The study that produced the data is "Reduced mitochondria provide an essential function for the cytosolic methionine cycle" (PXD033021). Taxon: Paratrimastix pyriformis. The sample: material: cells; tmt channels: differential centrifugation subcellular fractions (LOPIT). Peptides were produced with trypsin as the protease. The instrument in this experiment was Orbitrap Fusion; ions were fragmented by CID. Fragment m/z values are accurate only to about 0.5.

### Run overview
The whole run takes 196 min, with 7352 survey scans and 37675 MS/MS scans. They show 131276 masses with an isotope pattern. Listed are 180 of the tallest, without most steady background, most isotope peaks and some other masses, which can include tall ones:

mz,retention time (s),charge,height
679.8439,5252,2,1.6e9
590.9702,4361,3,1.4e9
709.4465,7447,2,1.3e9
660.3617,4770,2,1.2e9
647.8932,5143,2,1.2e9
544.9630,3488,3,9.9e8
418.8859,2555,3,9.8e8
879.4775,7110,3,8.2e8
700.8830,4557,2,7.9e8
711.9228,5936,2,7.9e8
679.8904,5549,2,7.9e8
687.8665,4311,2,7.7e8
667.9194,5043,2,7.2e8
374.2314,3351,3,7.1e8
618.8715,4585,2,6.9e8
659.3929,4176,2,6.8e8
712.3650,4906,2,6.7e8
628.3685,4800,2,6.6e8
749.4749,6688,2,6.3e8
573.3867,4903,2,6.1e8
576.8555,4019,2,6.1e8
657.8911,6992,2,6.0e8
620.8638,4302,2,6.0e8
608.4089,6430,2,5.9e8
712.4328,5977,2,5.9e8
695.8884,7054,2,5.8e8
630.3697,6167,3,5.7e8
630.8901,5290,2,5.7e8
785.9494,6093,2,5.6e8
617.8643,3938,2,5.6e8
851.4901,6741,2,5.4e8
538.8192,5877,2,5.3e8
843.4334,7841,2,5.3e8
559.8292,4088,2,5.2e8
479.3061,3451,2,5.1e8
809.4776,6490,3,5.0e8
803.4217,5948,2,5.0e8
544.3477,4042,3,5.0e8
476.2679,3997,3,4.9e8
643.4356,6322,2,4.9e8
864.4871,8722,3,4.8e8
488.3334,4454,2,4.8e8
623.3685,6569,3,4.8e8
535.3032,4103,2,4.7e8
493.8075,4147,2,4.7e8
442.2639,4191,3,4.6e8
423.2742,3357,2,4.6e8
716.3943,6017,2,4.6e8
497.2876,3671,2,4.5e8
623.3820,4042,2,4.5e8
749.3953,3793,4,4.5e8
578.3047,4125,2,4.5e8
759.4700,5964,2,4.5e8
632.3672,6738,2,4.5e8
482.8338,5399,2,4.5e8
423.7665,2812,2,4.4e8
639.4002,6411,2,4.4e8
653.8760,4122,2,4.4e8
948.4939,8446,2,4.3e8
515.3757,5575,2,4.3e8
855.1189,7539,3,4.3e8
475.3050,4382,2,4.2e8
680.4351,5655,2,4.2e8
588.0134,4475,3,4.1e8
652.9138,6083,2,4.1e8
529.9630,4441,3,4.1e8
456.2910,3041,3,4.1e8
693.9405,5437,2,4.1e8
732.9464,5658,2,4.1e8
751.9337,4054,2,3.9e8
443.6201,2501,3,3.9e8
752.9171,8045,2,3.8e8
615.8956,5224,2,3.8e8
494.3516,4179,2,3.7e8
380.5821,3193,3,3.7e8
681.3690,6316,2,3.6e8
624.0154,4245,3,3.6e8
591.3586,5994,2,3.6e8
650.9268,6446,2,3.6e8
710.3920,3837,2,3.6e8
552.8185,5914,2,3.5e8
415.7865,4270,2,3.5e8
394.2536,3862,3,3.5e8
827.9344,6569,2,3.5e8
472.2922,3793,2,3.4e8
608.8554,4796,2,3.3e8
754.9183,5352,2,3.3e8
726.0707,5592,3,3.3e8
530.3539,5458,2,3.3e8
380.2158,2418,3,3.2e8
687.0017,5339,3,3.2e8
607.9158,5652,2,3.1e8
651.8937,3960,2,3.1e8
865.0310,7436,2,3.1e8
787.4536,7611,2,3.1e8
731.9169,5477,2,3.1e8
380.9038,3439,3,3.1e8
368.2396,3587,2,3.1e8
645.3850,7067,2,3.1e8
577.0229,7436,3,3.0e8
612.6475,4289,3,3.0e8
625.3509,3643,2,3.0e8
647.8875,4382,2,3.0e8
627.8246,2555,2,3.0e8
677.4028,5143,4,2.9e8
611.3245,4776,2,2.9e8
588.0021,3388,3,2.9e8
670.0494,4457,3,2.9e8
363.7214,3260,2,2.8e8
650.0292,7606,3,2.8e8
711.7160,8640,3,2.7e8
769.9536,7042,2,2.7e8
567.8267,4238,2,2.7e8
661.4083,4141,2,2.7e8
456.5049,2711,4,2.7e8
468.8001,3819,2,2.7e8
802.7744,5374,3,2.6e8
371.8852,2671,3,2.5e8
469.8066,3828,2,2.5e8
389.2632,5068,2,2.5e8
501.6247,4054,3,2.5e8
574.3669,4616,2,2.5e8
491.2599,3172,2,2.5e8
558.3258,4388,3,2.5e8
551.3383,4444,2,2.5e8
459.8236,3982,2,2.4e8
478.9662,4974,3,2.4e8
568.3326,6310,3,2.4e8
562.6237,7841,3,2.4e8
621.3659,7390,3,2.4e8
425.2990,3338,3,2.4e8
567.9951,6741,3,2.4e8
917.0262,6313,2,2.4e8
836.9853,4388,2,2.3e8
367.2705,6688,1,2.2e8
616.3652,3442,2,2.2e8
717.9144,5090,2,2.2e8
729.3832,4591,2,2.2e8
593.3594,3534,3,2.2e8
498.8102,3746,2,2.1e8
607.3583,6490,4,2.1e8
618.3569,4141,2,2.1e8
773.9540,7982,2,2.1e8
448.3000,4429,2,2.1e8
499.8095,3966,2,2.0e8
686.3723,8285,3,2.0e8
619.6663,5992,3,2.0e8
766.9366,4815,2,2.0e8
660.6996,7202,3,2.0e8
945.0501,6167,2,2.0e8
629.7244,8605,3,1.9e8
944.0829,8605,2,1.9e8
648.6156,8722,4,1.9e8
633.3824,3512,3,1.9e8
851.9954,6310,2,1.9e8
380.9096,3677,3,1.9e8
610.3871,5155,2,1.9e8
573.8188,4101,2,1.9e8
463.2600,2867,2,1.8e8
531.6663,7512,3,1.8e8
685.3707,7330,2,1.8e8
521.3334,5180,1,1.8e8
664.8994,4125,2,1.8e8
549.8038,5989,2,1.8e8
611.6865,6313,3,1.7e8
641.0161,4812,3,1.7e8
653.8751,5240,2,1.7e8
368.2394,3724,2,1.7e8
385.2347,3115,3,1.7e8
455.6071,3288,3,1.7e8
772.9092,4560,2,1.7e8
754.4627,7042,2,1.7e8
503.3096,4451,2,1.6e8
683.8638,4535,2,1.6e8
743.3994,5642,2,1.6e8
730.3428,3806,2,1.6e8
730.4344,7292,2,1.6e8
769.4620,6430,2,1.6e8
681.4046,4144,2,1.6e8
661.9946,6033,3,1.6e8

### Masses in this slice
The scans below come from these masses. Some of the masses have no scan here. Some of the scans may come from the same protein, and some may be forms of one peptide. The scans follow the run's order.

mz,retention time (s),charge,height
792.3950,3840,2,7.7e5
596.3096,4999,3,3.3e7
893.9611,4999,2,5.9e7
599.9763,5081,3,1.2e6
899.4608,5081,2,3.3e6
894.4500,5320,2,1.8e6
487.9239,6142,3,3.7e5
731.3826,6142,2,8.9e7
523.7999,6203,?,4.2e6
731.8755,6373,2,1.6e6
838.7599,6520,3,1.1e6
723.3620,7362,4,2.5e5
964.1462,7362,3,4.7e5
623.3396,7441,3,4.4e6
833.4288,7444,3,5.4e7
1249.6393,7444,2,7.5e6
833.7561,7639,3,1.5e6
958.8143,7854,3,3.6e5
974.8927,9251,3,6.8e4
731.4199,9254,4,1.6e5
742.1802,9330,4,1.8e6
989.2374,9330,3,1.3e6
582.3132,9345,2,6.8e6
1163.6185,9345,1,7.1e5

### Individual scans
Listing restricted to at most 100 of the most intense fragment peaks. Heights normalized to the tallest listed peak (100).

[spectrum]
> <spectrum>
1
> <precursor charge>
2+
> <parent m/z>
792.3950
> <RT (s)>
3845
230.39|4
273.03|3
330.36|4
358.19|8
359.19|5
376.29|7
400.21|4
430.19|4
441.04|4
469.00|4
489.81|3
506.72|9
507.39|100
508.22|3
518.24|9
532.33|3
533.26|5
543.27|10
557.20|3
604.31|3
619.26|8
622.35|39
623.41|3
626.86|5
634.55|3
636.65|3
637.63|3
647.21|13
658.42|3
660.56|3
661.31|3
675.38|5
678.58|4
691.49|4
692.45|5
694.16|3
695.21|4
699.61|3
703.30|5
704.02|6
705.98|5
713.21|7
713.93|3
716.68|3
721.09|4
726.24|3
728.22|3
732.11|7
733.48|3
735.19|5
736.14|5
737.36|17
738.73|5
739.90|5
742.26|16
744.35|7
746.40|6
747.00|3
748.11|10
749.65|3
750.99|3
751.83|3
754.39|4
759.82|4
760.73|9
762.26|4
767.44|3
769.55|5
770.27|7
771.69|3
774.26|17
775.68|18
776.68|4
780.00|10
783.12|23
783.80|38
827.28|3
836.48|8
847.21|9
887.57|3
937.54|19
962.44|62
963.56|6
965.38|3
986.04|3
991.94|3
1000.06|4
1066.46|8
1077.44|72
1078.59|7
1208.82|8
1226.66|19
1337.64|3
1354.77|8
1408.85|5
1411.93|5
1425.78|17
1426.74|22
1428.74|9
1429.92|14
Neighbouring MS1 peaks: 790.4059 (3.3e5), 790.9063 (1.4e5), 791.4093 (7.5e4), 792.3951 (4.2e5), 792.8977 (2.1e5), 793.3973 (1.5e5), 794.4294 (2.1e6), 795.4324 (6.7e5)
Best match: (+229.16)-QC(+57.02)ETVDDMK(+229.16)
How sure: confident
Source protein: V-type proton ATPase subunit (PAPYR_3653, A0ABQ8UM46)
Fragment matches: a1 at 330.36, b1 at 358.19, y1 at 376.29, y2 at 507.39, y2 isotope at 508.22, b2 at 518.24, y3-H2O at 604.31, a3 at 619.26, y3 at 622.35, y3 isotope at 623.41, b3 at 647.21, y4 at 737.36, b4 at 748.11, precursor-H2O++ at 783.80, y5 at 836.48, b5 at 847.21, y6 at 937.54, b6 at 962.44, b6 isotope at 963.56, y7 at 1066.46, b7 at 1077.44, b7 isotope at 1078.59, y8 at 1226.66

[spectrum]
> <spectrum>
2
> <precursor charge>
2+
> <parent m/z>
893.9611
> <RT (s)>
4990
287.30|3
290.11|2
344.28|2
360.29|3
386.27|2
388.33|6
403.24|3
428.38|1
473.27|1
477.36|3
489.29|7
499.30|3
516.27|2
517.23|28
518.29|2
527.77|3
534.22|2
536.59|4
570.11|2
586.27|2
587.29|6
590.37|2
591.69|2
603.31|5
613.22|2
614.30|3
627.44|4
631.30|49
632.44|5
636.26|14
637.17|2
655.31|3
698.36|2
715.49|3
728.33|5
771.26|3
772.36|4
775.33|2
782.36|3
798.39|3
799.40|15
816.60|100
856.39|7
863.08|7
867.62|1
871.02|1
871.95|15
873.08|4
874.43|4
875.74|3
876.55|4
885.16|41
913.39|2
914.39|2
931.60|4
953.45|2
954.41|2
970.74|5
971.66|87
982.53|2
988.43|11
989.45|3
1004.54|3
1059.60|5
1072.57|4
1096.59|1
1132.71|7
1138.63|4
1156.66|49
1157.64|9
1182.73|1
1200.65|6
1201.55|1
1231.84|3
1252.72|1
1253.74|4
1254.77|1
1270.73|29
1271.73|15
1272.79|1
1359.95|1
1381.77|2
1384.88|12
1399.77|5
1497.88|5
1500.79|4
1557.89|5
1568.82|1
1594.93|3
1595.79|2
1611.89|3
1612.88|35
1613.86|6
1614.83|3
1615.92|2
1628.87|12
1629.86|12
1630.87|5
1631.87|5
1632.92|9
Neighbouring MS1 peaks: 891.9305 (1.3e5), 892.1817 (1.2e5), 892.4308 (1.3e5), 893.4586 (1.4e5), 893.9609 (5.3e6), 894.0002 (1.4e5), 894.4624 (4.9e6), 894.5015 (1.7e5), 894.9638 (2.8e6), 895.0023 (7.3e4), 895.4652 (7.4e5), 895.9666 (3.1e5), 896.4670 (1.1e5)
Best match: (+229.16)-GTENPAGDTQALLDR
How sure: confident
Source protein: V-type proton ATPase subunit (PAPYR_3653, A0ABQ8UM46)
Fragment matches: b1 at 287.30, a2 at 360.29, y3-NH3 at 386.27, b2 at 388.33, y3 at 403.24, a3 at 489.29, y4 at 516.27, b3 at 517.23, b3 isotope at 518.29, y5 at 587.29, a4 at 603.31, b4-NH3 at 614.30, b4 at 631.30, b4 isotope at 632.44, y12++ at 636.26, y6 at 715.49, b5 at 728.33, b6-NH3 at 782.36, b6 at 799.40, y7 at 816.60, b7 at 856.39, precursor-H2O++ at 885.16, y8 at 931.60, b8-H2O at 953.45, b8-NH3 at 954.41, b8 at 971.66, y9 at 988.43, y9 isotope at 989.45, y10 at 1059.60, b9 at 1072.57, y11-H2O at 1138.63, y11 at 1156.66, y11 isotope at 1157.64, b10 at 1200.65, b10 isotope at 1201.55, y12 at 1270.73, b12 at 1384.88, y13 at 1399.77, b13 at 1497.88, y14 at 1500.79, b14-H2O at 1594.93, b14 at 1612.88, b14 isotope at 1613.86

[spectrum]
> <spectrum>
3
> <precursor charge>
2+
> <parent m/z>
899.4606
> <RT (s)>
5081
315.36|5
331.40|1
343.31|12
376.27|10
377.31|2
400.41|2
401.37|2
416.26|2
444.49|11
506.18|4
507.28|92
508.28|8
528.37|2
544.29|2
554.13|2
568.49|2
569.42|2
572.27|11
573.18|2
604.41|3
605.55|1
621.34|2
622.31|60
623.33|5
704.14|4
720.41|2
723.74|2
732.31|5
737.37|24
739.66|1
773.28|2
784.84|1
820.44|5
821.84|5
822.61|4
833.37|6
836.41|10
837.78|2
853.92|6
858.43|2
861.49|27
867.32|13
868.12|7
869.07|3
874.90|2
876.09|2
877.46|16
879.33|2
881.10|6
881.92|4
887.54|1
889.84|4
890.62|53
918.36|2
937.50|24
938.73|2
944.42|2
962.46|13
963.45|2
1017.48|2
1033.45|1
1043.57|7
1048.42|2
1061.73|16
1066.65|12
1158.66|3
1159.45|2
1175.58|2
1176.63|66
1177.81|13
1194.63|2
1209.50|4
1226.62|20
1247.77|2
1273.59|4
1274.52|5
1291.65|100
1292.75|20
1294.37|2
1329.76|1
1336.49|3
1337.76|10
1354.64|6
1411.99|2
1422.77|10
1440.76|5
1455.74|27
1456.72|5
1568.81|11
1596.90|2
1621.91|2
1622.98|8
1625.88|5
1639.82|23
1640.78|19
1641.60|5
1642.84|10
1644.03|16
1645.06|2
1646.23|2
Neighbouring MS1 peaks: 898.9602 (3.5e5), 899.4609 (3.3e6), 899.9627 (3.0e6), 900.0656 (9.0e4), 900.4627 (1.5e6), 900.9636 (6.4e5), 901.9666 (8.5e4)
Relative to scan 1, the neutral mass is about 214.13 Da heavier. Shared peaks include that scan's y1, y2, y3, y4, y5, y6, y7 and y8. Moved by the same mass: that scan's b1 to 572.27 (b3 here), b2 to 732.31 (b4 here), b3 to 861.49 (b5 here), b4 to 962.46 (b6 here), b5 to 1061.73 (b7 here).
Best match: (+229.16)-LTQC(+57.02)ETVDDMK(+229.16)
How sure: confident
Source protein: V-type proton ATPase subunit (PAPYR_3653, A0ABQ8UM46)
Fragment matches: a1 at 315.36, b1 at 343.31, y1 at 376.27, y1 isotope at 377.31, b2 at 444.49, y2 at 507.28, y2 isotope at 508.28, a3 at 544.29, b3 at 572.27, b3 isotope at 573.18, y3-H2O at 604.41, y3-H2O isotope at 605.55, y3 at 622.31, y3 isotope at 623.33, b4 at 732.31, y4 at 737.37, y5 at 836.41, b5 at 861.49, precursor-H2O++ at 890.62, y6 at 937.50, b6-H2O at 944.42, b6 at 962.46, b6 isotope at 963.45, b7-H2O at 1043.57, b7 at 1061.73, y7 at 1066.65, b8-H2O at 1158.66, b8 at 1176.63, b8 isotope at 1177.81, y8-NH3 at 1209.50, y8 at 1226.62, b9-H2O at 1273.59, b9-NH3 at 1274.52, b9 at 1291.65, b9 isotope at 1292.75, y9-NH3 at 1337.76, y9 at 1354.64, b10 at 1422.77, y10 at 1455.74, y10 isotope at 1456.72

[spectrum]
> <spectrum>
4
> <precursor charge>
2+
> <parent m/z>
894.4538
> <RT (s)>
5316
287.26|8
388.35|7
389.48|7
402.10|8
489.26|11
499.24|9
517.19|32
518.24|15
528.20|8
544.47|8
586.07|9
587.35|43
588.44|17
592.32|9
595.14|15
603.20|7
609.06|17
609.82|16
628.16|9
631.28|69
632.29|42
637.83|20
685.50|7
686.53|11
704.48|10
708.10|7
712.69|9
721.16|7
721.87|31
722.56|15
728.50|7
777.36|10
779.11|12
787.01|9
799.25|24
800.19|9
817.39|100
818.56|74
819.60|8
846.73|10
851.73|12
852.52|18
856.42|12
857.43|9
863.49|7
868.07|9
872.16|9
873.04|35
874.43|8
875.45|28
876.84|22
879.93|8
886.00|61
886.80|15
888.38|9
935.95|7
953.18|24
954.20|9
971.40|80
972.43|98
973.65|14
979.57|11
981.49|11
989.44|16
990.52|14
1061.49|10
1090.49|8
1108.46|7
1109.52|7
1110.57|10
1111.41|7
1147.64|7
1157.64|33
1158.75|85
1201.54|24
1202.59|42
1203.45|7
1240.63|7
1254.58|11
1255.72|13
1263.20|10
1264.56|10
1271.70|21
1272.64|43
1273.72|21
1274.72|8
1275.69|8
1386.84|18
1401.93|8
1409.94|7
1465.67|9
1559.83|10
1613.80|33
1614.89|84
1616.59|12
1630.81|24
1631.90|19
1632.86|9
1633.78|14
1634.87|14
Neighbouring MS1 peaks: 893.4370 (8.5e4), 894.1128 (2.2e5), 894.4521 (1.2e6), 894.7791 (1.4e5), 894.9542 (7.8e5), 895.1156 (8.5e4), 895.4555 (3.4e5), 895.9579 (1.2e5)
Compared with scan 2, this peptide measures about 0.99 Da heavier. Shared peaks include that scan's b2, b3, b4, b5, b6, b7, b8 and y5.
Best match: (+229.16)-GTENPAGDTQ(+0.98)ALLDR
How sure: confident
Source protein: V-type proton ATPase subunit (PAPYR_3653, A0ABQ8UM46)
Fragment matches: b1 at 287.26, b2 at 388.35, a3 at 489.26, b3-H2O or y4-NH3 at 499.24, b3 at 517.19, b3 isotope at 518.24, y5 at 587.35, y5 isotope at 588.44, a4 at 603.20, b4 at 631.28, b5 at 728.50, b6 at 799.25, b6 isotope at 800.19, y7 at 817.39, b7 at 856.42, b8 at 971.40, y9 at 989.44, y11 at 1157.64, b10 at 1201.54, b11-H2O or y12-NH3 at 1254.58, y12 at 1271.70, b11 at 1272.64, b11 isotope at 1273.72, b14 at 1613.80

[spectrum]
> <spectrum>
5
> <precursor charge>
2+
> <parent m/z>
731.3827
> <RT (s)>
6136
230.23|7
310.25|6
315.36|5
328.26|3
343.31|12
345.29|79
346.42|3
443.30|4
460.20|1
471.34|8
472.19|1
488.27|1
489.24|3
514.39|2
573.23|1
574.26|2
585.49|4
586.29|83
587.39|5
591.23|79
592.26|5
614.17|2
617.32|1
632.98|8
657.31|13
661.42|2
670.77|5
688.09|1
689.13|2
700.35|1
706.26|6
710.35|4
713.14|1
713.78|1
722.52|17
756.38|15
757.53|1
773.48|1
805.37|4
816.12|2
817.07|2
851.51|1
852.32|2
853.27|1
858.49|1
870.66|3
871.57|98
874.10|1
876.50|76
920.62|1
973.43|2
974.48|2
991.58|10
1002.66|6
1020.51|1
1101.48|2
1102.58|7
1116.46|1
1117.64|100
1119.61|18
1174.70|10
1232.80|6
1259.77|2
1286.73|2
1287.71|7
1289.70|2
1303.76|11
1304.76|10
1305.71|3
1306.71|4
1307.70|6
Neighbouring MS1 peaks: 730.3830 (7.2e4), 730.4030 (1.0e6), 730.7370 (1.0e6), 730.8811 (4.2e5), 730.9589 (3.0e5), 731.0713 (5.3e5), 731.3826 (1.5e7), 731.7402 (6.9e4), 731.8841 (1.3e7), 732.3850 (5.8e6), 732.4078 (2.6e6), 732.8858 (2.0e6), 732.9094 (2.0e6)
Best match: (+229.16)-LQDAVDMDGLR
How sure: confident
Source protein: V-type proton ATPase subunit (PAPYR_3653, A0ABQ8UM46)
Fragment matches: a1 at 315.36, y3-NH3 at 328.26, b1 at 343.31, y3 at 345.29, b2 at 471.34, b2 isotope at 472.19, b3 at 586.29, b3 isotope at 587.39, y5 at 591.23, y5 isotope at 592.26, b4 at 657.31, y6 at 706.26, precursor-H2O++ at 722.52, b5 at 756.38, b5 isotope at 757.53, y7 at 805.37, b6 at 871.57, y8 at 876.50, y9 at 991.58, b7 at 1002.66, y10-H2O at 1101.48, y10-NH3 at 1102.58, b8 at 1117.64, y10 at 1119.61, b9 at 1174.70, a10 at 1259.77, b10 at 1287.71

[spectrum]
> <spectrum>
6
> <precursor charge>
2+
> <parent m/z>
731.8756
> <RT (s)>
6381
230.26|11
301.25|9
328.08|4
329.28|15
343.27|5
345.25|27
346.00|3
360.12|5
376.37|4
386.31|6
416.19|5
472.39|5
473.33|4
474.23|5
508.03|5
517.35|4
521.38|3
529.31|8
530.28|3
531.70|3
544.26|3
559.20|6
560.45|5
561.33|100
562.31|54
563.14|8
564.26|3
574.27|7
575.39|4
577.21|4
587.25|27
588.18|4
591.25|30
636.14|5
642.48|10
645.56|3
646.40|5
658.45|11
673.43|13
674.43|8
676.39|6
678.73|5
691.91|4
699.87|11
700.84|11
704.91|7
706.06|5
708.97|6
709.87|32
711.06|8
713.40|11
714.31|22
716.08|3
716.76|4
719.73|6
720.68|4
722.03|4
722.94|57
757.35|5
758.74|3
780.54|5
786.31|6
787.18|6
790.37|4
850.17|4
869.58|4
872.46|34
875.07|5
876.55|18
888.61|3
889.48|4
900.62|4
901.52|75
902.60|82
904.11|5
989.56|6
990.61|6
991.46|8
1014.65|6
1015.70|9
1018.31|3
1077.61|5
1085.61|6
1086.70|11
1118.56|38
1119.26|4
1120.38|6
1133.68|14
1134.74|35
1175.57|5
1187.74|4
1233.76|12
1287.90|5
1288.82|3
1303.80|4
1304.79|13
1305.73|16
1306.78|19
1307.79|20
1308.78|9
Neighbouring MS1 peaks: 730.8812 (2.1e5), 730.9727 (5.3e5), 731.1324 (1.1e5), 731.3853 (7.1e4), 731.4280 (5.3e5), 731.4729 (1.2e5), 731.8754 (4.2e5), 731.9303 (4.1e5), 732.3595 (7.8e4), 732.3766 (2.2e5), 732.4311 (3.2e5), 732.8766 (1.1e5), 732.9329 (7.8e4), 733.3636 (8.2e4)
Relative to scan 5, this peptide measures about 0.99 Da heavier. Shared peaks include that scan's b1, y3, y5, y8 and y9.
Best match: (+229.16)-LQ(+0.98)DAVDMDGLR
How sure: confident
Source protein: V-type proton ATPase subunit (PAPYR_3653, A0ABQ8UM46)
Fragment matches: b1 at 343.27, y3 at 345.25, b2 at 472.39, y5-NH3 at 574.27, b3 at 587.25, b3 isotope at 588.18, y5 at 591.25, b4 at 658.45, precursor-H2O++ at 722.94, b5 at 757.35, b6 at 872.46, y8 at 876.55, y9 at 991.46, b8 at 1118.56, b9 at 1175.57

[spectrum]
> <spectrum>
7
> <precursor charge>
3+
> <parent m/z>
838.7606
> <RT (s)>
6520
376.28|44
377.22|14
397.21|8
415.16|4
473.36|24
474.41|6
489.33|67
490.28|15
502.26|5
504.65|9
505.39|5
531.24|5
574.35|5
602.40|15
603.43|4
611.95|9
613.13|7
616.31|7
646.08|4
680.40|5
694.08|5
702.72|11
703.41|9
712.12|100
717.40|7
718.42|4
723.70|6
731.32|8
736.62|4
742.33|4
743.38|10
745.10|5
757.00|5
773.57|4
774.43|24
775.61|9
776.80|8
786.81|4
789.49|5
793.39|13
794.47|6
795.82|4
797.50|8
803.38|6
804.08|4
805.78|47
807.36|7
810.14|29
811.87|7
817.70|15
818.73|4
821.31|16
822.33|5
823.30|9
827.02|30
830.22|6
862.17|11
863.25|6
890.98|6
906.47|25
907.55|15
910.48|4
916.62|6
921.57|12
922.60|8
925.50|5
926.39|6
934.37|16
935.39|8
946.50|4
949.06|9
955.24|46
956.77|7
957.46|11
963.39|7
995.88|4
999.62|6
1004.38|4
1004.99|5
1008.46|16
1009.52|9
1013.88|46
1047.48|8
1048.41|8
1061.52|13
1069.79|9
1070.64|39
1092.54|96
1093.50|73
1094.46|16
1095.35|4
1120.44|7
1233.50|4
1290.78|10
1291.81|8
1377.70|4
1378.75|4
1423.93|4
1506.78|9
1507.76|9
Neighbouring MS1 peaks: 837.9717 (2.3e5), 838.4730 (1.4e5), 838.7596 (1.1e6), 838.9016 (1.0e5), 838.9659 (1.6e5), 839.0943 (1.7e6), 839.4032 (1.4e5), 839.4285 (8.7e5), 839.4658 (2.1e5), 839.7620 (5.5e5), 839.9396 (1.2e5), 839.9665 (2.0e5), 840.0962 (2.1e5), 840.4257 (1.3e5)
Best match: (+229.16)-FC(+57.02)QQLGEPTSESM(+15.99)GDILK(+229.16)
How sure: confident
Source protein: V-type proton ATPase subunit (PAPYR_3653, A0ABQ8UM46)
Fragment matches: y1 at 376.28, y2 at 489.33, y2 isotope at 490.28, y3 at 602.40, y3 isotope at 603.43, y11++ at 712.12, y4 at 717.40, y4 isotope at 718.42, y5 at 774.43, y5 isotope at 775.61, b4 at 793.39, b4 isotope at 794.47, b12++ at 797.50, b5 at 906.47, b5 isotope at 907.55, y6 at 921.57, y6 isotope at 922.60, y15++ at 925.50, b6-NH3 at 946.50, b6 at 963.39, y7 at 1008.46, y7 isotope at 1009.52, b16++ at 1013.88, y17++ or b17++ at 1069.79, b7 at 1092.54, b7 isotope at 1093.50, b10 at 1377.70, b10 isotope at 1378.75, b11 at 1506.78, b11 isotope at 1507.76

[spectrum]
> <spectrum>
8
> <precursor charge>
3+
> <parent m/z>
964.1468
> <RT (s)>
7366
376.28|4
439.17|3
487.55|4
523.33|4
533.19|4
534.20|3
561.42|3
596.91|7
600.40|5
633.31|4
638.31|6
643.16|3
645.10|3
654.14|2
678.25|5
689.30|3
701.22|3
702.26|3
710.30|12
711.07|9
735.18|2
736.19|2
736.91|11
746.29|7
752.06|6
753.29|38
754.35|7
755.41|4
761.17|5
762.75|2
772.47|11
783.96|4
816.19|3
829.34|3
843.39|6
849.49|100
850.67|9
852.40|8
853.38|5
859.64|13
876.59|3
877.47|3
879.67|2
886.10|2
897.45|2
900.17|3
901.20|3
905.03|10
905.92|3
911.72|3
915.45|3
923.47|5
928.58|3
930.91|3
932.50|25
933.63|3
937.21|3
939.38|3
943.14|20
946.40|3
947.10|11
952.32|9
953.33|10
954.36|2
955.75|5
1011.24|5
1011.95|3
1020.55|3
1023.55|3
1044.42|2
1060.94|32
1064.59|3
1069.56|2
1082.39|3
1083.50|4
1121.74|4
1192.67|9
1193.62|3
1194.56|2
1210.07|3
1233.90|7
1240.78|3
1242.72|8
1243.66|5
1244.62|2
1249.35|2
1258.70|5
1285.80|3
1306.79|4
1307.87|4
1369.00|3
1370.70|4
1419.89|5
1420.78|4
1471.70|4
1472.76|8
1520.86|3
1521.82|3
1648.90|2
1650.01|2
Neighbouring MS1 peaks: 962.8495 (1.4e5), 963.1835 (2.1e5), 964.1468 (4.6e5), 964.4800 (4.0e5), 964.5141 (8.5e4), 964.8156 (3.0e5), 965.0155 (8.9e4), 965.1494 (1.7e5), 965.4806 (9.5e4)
Best match: (+229.16)-SGLLTAADYANLTQC(+57.02)ETVDDM(+15.99)K(+229.16)
How sure: confident
Source protein: V-type proton ATPase subunit (PAPYR_3653, A0ABQ8UM46)
Fragment matches: y1 at 376.28, y2 at 523.33, b4 at 600.40, y3 at 638.31, b12++ at 710.30, y4 at 753.29, b6 at 772.47, y12++ at 849.49, y5 at 852.40, y5 isotope at 853.38, b15++ at 905.03, y6 at 953.33, y6 isotope at 954.36, b18-H2O++ at 1060.94, b18++ at 1069.56, b10 at 1192.67, b10 isotope at 1193.62, b11 at 1306.79, y9 at 1370.70, b12 at 1419.89, b12 isotope at 1420.78, y10 at 1471.70, b13 at 1520.86, b14 at 1648.90, b14 isotope at 1650.01

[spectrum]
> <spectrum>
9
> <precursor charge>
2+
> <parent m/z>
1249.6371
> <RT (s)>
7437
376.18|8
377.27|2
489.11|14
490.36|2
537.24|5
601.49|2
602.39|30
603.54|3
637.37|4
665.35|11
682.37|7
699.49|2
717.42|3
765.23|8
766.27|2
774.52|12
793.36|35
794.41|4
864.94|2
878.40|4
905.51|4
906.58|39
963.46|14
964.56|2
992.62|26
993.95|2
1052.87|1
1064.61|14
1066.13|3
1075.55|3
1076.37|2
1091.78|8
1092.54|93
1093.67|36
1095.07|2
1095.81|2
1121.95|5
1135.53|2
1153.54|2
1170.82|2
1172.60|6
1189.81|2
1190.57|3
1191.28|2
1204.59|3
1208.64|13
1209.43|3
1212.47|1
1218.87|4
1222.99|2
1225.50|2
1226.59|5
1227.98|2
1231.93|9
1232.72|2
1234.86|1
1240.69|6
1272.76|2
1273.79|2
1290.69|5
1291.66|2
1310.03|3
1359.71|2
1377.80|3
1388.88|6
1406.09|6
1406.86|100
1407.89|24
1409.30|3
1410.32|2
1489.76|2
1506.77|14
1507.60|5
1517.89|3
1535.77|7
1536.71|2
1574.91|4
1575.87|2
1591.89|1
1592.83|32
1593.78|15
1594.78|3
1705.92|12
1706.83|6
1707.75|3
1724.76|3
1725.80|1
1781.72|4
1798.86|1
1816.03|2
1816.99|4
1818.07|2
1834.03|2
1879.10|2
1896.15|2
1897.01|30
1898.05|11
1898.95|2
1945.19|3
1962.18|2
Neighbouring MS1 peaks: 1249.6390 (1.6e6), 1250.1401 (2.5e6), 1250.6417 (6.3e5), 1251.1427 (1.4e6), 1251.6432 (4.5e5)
Relative to scan 7, this peptide measures about 16.00 Da lighter. Recurring here: that scan's b6, b7, b10, b11, y1, y3, y4 and y5. Shifted by that mass: scan 7's y6 to 905.51, y7 to 992.62.
Best match: (+229.16)-FC(+57.02)QQLGEPTSESMGDILK(+229.16)
How sure: confident
Source protein: V-type proton ATPase subunit (PAPYR_3653, A0ABQ8UM46)
Fragment matches: y1 at 376.18, b2 at 537.24, y3 at 602.39, y3 isotope at 603.54, a3 at 637.37, b3 at 665.35, y4 at 717.42, y5 at 774.52, b4 at 793.36, b4 isotope at 794.41, a5 at 878.40, y6 at 905.51, b5 at 906.58, b6 at 963.46, b6 isotope at 964.56, y7 at 992.62, a7 at 1064.61, b7-NH3 at 1075.55, b7-NH3 isotope at 1076.37, b7 at 1092.54, b7 isotope at 1093.67, b8-NH3 at 1172.60, y9-H2O at 1190.57, y9 at 1208.64, precursor-H2O++ at 1240.69, b9 at 1290.69, b10-H2O at 1359.71, b10 at 1377.80, y11-H2O at 1388.88, y11 at 1406.86, y11 isotope at 1407.89, b11-NH3 at 1489.76, b11 at 1506.77, b11 isotope at 1507.60, y12-H2O at 1517.89, y12 at 1535.77, y12 isotope at 1536.71, y13-H2O at 1574.91, y13 at 1592.83, b12 at 1593.78, b12 isotope at 1594.78, y14 at 1705.92, b13 at 1724.76, b13 isotope at 1725.80, b14 at 1781.72, y15-NH3 at 1816.99, y15-NH3 isotope at 1818.07, y15 at 1834.03, b15 at 1897.01, b15 isotope at 1898.05

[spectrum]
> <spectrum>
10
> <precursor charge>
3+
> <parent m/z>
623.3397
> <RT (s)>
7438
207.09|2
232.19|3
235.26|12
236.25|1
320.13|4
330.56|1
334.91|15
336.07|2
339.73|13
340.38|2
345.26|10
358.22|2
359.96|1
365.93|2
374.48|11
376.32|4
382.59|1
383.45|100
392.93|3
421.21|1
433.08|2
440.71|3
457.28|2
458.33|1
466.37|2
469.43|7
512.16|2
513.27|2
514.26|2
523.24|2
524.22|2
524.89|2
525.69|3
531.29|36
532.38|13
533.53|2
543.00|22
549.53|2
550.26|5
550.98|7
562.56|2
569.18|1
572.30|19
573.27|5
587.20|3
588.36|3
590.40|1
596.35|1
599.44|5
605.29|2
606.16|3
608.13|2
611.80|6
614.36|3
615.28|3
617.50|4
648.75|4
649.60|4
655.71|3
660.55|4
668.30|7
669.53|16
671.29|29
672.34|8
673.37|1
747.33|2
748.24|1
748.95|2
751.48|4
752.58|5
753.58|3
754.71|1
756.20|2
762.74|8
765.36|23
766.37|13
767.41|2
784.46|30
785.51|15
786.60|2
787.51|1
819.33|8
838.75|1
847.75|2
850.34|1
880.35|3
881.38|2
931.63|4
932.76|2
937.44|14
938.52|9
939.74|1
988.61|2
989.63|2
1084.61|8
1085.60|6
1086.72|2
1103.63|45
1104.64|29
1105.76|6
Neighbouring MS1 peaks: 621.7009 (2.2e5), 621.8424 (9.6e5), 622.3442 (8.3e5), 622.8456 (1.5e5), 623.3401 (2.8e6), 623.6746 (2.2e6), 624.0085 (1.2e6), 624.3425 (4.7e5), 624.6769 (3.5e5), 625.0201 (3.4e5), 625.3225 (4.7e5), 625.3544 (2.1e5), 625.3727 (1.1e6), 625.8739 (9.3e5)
Best match: (+229.16)-QVDVLFGDPHWLGR
How sure: confident
Source protein: Uncharacterized protein (PAPYR_4138, A0ABQ8UKK4)
Fragment matches: y2 at 232.19, y5++ at 334.91, y3 at 345.26, y6++ at 383.45, y7++ at 440.71, y8++ at 469.43, y4 at 531.29, y4 isotope at 532.38, y9++ at 543.00, b3 at 572.30, b3 isotope at 573.27, y10++ at 599.44, y11++ at 648.75, y5 at 668.30, b10++ at 669.53, b4 at 671.29, b4 isotope at 672.34, y6 at 765.36, y6 isotope at 766.37, b5 at 784.46, b5 isotope at 785.51, b12++ at 819.33, y7 at 880.35, y7 isotope at 881.38, b6 at 931.63, b6 isotope at 932.76, y8 at 937.44, y8 isotope at 938.52, y9 at 1084.61, b8 at 1103.63, b8 isotope at 1104.64

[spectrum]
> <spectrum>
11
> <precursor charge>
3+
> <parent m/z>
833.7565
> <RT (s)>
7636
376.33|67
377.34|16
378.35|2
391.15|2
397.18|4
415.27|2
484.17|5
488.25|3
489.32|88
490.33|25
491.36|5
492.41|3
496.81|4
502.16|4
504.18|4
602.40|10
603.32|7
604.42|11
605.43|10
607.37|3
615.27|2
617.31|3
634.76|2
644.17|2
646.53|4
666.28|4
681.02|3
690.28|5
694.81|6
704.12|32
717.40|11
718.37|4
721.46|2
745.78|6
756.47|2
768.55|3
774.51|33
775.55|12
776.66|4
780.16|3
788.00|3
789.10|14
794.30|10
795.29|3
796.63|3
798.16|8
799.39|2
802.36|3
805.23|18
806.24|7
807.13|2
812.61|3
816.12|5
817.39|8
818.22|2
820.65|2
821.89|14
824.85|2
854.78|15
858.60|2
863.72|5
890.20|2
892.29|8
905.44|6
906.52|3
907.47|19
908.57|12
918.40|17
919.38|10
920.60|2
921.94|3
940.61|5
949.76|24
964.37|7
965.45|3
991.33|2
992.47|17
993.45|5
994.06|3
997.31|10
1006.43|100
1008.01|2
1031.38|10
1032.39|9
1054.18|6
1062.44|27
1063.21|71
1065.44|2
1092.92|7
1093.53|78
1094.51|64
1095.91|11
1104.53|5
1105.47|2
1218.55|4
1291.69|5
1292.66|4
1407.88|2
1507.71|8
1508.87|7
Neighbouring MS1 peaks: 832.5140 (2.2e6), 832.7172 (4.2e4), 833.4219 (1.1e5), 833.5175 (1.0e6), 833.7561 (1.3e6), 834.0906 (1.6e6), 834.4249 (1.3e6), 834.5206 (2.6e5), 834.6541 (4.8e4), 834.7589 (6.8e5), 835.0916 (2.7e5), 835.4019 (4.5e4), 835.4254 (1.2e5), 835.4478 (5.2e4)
Compared with scan 9, this peptide measures about 0.99 Da heavier. The peaks in common include scan 9's y1, y3, y4, y5 and y7.
Best match: (+229.16)-FC(+57.02)Q(+0.98)QLGEPTSESMGDILK(+229.16)
How sure: leaning
Alternative assignments: (+229.16)-FC(+57.02)QQ(+0.98)LGEPTSESMGDILK(+229.16), doubtful
Source protein: V-type proton ATPase subunit (PAPYR_3653, A0ABQ8UM46)
Fragment matches under the best match: y1 at 376.33, y2 at 489.32, y2 isotope at 490.33, y7++ at 496.81, y3 at 602.40, b3 at 666.28, y11++ at 704.12, y4 at 717.40, y4 isotope at 718.37, y5-H2O at 756.47, y12++ at 768.55, y5 at 774.51, y5 isotope at 775.55, b12-H2O++ at 789.10, b4 at 794.30, b4 isotope at 795.29, b14++ at 892.29, b5 at 907.47, b5 isotope at 908.57, b15++ at 949.76, y7 at 992.47, y7 isotope at 993.45, b16++ at 1006.43, b17++ or y17++ at 1062.44, b7 at 1093.53, b7 isotope at 1094.51, b11 at 1507.71, b11 isotope at 1508.87

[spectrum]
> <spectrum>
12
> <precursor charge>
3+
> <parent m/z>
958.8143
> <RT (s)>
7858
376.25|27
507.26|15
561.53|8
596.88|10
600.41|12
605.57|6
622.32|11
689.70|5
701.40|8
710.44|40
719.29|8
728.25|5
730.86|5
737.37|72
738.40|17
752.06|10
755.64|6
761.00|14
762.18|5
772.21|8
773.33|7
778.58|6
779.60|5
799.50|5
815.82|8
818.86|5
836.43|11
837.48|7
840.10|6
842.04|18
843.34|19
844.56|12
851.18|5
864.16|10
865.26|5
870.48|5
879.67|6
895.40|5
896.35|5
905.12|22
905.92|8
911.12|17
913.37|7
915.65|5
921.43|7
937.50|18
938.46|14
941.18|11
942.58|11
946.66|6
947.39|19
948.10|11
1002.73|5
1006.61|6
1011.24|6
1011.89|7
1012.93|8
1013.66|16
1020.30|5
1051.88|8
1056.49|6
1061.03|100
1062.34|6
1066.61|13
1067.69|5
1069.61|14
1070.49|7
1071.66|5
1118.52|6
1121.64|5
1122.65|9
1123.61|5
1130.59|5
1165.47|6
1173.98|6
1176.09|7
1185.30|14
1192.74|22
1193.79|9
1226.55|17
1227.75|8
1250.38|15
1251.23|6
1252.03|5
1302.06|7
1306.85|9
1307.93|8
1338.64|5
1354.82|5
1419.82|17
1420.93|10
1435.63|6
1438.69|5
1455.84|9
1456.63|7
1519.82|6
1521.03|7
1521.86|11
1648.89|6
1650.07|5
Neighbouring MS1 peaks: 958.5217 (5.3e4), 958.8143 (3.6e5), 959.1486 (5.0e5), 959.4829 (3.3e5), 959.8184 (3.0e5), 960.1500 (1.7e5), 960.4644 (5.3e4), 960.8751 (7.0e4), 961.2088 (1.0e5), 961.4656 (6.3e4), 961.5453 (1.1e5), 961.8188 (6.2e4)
Against scan 8, the neutral mass is about 16.00 Da lighter. Shared peaks include scan 8's b4, b10, b12, b12++, b14, b15++, b18++ and y1. Shifted by that mass: that scan's y2 to 507.26, y3 to 622.32, y4 to 737.37, y5 to 836.43, y6 to 937.50.
Best match: (+229.16)-SGLLTAADYANLTQC(+57.02)ETVDDMK(+229.16)
How sure: confident
Source protein: V-type proton ATPase subunit (PAPYR_3653, A0ABQ8UM46)
Fragment matches: y1 at 376.25, y2 at 507.26, b10++ at 596.88, b4 at 600.41, y3 at 622.32, b5 at 701.40, b12++ at 710.44, y4-H2O or y10-H2O++ at 719.29, y4 at 737.37, y4 isotope at 738.40, b13-H2O++ at 752.06, b13++ at 761.00, y5 at 836.43, y5 isotope at 837.48, y12++ at 842.04, b15++ at 905.12, y6 at 937.50, y6 isotope at 938.46, y16++ at 1051.88, b18-H2O++ at 1061.03, y7 at 1066.61, y7 isotope at 1067.69, b18++ at 1069.61, b9 at 1121.64, b10 at 1192.74, b10 isotope at 1193.79, y8 at 1226.55, b21++ at 1250.38, b12 at 1419.82, b12 isotope at 1420.93, y10-NH3 at 1438.69, b14 at 1648.89, b14 isotope at 1650.07

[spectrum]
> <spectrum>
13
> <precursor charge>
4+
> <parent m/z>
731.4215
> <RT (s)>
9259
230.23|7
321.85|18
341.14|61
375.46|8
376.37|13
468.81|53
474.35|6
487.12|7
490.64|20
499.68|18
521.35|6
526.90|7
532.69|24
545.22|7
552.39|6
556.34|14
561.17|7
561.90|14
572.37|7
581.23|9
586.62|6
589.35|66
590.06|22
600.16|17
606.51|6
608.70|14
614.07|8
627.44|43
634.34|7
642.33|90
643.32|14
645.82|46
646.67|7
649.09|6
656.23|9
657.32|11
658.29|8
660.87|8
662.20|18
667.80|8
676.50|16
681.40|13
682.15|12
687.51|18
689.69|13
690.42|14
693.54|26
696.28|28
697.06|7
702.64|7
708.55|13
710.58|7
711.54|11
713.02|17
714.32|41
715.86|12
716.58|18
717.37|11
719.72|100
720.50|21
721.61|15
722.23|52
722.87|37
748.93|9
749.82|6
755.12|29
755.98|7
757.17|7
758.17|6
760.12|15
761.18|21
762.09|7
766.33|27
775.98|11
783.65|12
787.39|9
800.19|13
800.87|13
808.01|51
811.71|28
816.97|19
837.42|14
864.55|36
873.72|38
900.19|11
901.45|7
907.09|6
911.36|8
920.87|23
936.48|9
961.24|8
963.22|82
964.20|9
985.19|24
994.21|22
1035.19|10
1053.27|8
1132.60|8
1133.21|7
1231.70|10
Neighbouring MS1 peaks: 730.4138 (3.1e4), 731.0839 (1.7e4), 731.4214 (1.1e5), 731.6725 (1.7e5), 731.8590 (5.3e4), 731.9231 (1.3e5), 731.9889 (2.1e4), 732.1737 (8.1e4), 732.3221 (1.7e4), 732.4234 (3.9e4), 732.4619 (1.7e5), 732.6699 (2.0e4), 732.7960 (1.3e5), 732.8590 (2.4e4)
Best match: (+229.16)-AGVVAPLVQLLTAHPDLPTASPAVAER
How sure: confident
Source protein: Vacuolar protein 8 (PAPYR_2842, A0ABQ8UUE2)
Fragment matches: y6++ at 321.85, b8++ at 468.81, y4 at 474.35, b4 at 556.34, y12++ at 614.07, b5 at 627.44, y6 at 642.33, y6 isotope at 643.32, b13-H2O++ at 722.87, y15++ or y22+++ at 766.33, y16++ at 816.97, b7 at 837.42, y17++ at 873.72, y9 at 901.45, b8 at 936.48, b17++ at 963.22, y19++ at 994.21

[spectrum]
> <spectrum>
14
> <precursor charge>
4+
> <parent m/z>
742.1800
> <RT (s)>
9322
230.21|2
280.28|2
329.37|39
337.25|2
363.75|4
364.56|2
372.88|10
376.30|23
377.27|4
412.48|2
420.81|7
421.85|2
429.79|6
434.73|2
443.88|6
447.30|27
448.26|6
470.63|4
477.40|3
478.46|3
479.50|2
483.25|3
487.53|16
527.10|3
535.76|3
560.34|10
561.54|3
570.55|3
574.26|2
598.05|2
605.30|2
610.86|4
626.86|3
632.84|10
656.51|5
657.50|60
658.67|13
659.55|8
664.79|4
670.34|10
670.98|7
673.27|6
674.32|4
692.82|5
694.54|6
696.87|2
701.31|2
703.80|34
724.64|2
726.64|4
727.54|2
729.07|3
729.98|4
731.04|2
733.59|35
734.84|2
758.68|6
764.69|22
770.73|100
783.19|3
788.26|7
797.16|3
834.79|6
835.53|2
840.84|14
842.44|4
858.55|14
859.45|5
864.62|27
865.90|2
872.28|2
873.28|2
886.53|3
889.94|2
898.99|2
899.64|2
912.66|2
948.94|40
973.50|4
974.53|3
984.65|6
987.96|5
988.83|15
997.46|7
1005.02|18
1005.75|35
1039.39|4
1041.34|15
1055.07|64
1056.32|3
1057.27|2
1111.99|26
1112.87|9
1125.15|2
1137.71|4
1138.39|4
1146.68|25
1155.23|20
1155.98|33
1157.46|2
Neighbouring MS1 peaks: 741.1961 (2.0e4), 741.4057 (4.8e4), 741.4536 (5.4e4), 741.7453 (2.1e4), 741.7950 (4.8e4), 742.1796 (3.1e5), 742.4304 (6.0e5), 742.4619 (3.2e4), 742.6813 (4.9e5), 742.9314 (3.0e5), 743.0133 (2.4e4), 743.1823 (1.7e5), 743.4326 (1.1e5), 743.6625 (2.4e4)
Best match: (+229.16)-ALC(+57.02)VAQTPAELYHLVLVNSPLAK(+229.16)
How sure: confident
Source protein: V-type proton ATPase subunit (PAPYR_3653, A0ABQ8UM46)
Fragment matches: y4++ at 329.37, y5++ or b5++ at 372.88, y1 at 376.30, y1 isotope at 377.27, y2 at 447.30, y2 isotope at 448.26, b7++ at 487.53, y3 at 560.34, b3 at 574.26, y4 at 657.50, y4 isotope at 658.67, b4 at 673.27, y6 at 858.55, y6 isotope at 859.45, y15++ or b15++ at 948.94, b7 at 973.50, b7 isotope at 974.53, b16++ at 1005.02, b17++ at 1055.07, y18++ or b18++ at 1111.99, b19++ at 1155.23

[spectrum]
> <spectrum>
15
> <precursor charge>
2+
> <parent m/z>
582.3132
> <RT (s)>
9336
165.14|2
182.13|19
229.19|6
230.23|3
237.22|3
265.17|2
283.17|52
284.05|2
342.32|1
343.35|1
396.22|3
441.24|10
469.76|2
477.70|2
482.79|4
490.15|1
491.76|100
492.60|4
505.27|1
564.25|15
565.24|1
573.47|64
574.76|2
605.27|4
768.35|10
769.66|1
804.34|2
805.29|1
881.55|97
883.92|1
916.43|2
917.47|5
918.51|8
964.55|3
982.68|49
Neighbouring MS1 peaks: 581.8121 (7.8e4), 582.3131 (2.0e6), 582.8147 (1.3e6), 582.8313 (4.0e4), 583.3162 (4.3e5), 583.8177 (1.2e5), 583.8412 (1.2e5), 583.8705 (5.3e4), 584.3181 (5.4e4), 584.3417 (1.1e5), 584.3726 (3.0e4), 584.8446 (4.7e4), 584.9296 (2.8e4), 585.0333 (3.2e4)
Best match: (+229.16)-FLDYITY
How sure: confident
Source protein: V-type proton ATPase subunit (PAPYR_3653, A0ABQ8UM46)
Fragment matches: y1 at 182.13, y2 at 283.17, y3 at 396.22, precursor-H2O++ at 573.47, b3 at 605.27, b4 at 768.35, b5 at 881.55, b6-H2O at 964.55, b6 at 982.68

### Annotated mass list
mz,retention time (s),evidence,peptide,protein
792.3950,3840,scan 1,(+229.16)-QC(+57.02)ETVDDMK(+229.16),V-type proton ATPase subunit (A0ABQ8UM46)
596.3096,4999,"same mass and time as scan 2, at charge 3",(+229.16)-GTENPAGDTQALLDR,V-type proton ATPase subunit (A0ABQ8UM46)
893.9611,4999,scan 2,(+229.16)-GTENPAGDTQALLDR,V-type proton ATPase subunit (A0ABQ8UM46)
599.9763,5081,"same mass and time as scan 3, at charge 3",(+229.16)-LTQC(+57.02)ETVDDMK(+229.16),V-type proton ATPase subunit (A0ABQ8UM46)
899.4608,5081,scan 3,(+229.16)-LTQC(+57.02)ETVDDMK(+229.16),V-type proton ATPase subunit (A0ABQ8UM46)
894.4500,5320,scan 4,(+229.16)-GTENPAGDTQ(+0.98)ALLDR,V-type proton ATPase subunit (A0ABQ8UM46)
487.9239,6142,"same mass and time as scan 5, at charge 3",(+229.16)-LQDAVDMDGLR,V-type proton ATPase subunit (A0ABQ8UM46)
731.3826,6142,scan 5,(+229.16)-LQDAVDMDGLR,V-type proton ATPase subunit (A0ABQ8UM46)
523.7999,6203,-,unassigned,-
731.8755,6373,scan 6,(+229.16)-LQ(+0.98)DAVDMDGLR,V-type proton ATPase subunit (A0ABQ8UM46)
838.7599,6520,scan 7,(+229.16)-FC(+57.02)QQLGEPTSESM(+15.99)GDILK(+229.16),V-type proton ATPase subunit (A0ABQ8UM46)
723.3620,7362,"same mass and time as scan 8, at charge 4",(+229.16)-SGLLTAADYANLTQC(+57.02)ETVDDM(+15.99)K(+229.16),V-type proton ATPase subunit (A0ABQ8UM46)
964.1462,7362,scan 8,(+229.16)-SGLLTAADYANLTQC(+57.02)ETVDDM(+15.99)K(+229.16),V-type proton ATPase subunit (A0ABQ8UM46)
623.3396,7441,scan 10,(+229.16)-QVDVLFGDPHWLGR,Uncharacterized protein (A0ABQ8UKK4)
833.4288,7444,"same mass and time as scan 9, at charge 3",(+229.16)-FC(+57.02)QQLGEPTSESMGDILK(+229.16),V-type proton ATPase subunit (A0ABQ8UM46)
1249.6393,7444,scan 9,(+229.16)-FC(+57.02)QQLGEPTSESMGDILK(+229.16),V-type proton ATPase subunit (A0ABQ8UM46)
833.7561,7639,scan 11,(+229.16)-FC(+57.02)Q(+0.98)QLGEPTSESMGDILK(+229.16) (site uncertain),V-type proton ATPase subunit (A0ABQ8UM46)
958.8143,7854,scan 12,(+229.16)-SGLLTAADYANLTQC(+57.02)ETVDDMK(+229.16),V-type proton ATPase subunit (A0ABQ8UM46)
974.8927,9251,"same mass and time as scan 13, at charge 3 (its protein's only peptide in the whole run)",(+229.16)-AGVVAPLVQLLTAHPDLPTASPAVAER,Vacuolar protein 8 (A0ABQ8UUE2) (rests on one peptide)
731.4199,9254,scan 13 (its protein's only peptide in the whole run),(+229.16)-AGVVAPLVQLLTAHPDLPTASPAVAER,Vacuolar protein 8 (A0ABQ8UUE2) (rests on one peptide)
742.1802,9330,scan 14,(+229.16)-ALC(+57.02)VAQTPAELYHLVLVNSPLAK(+229.16),V-type proton ATPase subunit (A0ABQ8UM46)
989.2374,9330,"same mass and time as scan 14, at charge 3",(+229.16)-ALC(+57.02)VAQTPAELYHLVLVNSPLAK(+229.16),V-type proton ATPase subunit (A0ABQ8UM46)
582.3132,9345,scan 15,(+229.16)-FLDYITY,V-type proton ATPase subunit (A0ABQ8UM46)
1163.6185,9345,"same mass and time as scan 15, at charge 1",(+229.16)-FLDYITY,V-type proton ATPase subunit (A0ABQ8UM46)

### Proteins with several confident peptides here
- Scans 1, 2, 3, 4, 5, 6, 7, 8, 9, 11, 12, 14 and 15: 8 peptides of V-type proton ATPase subunit (PAPYR_3653, A0ABQ8UM46). These scans cover residues 20-41, 91-97, 116-130, 142-164, 198-215 and 297-307 of its 392 residues.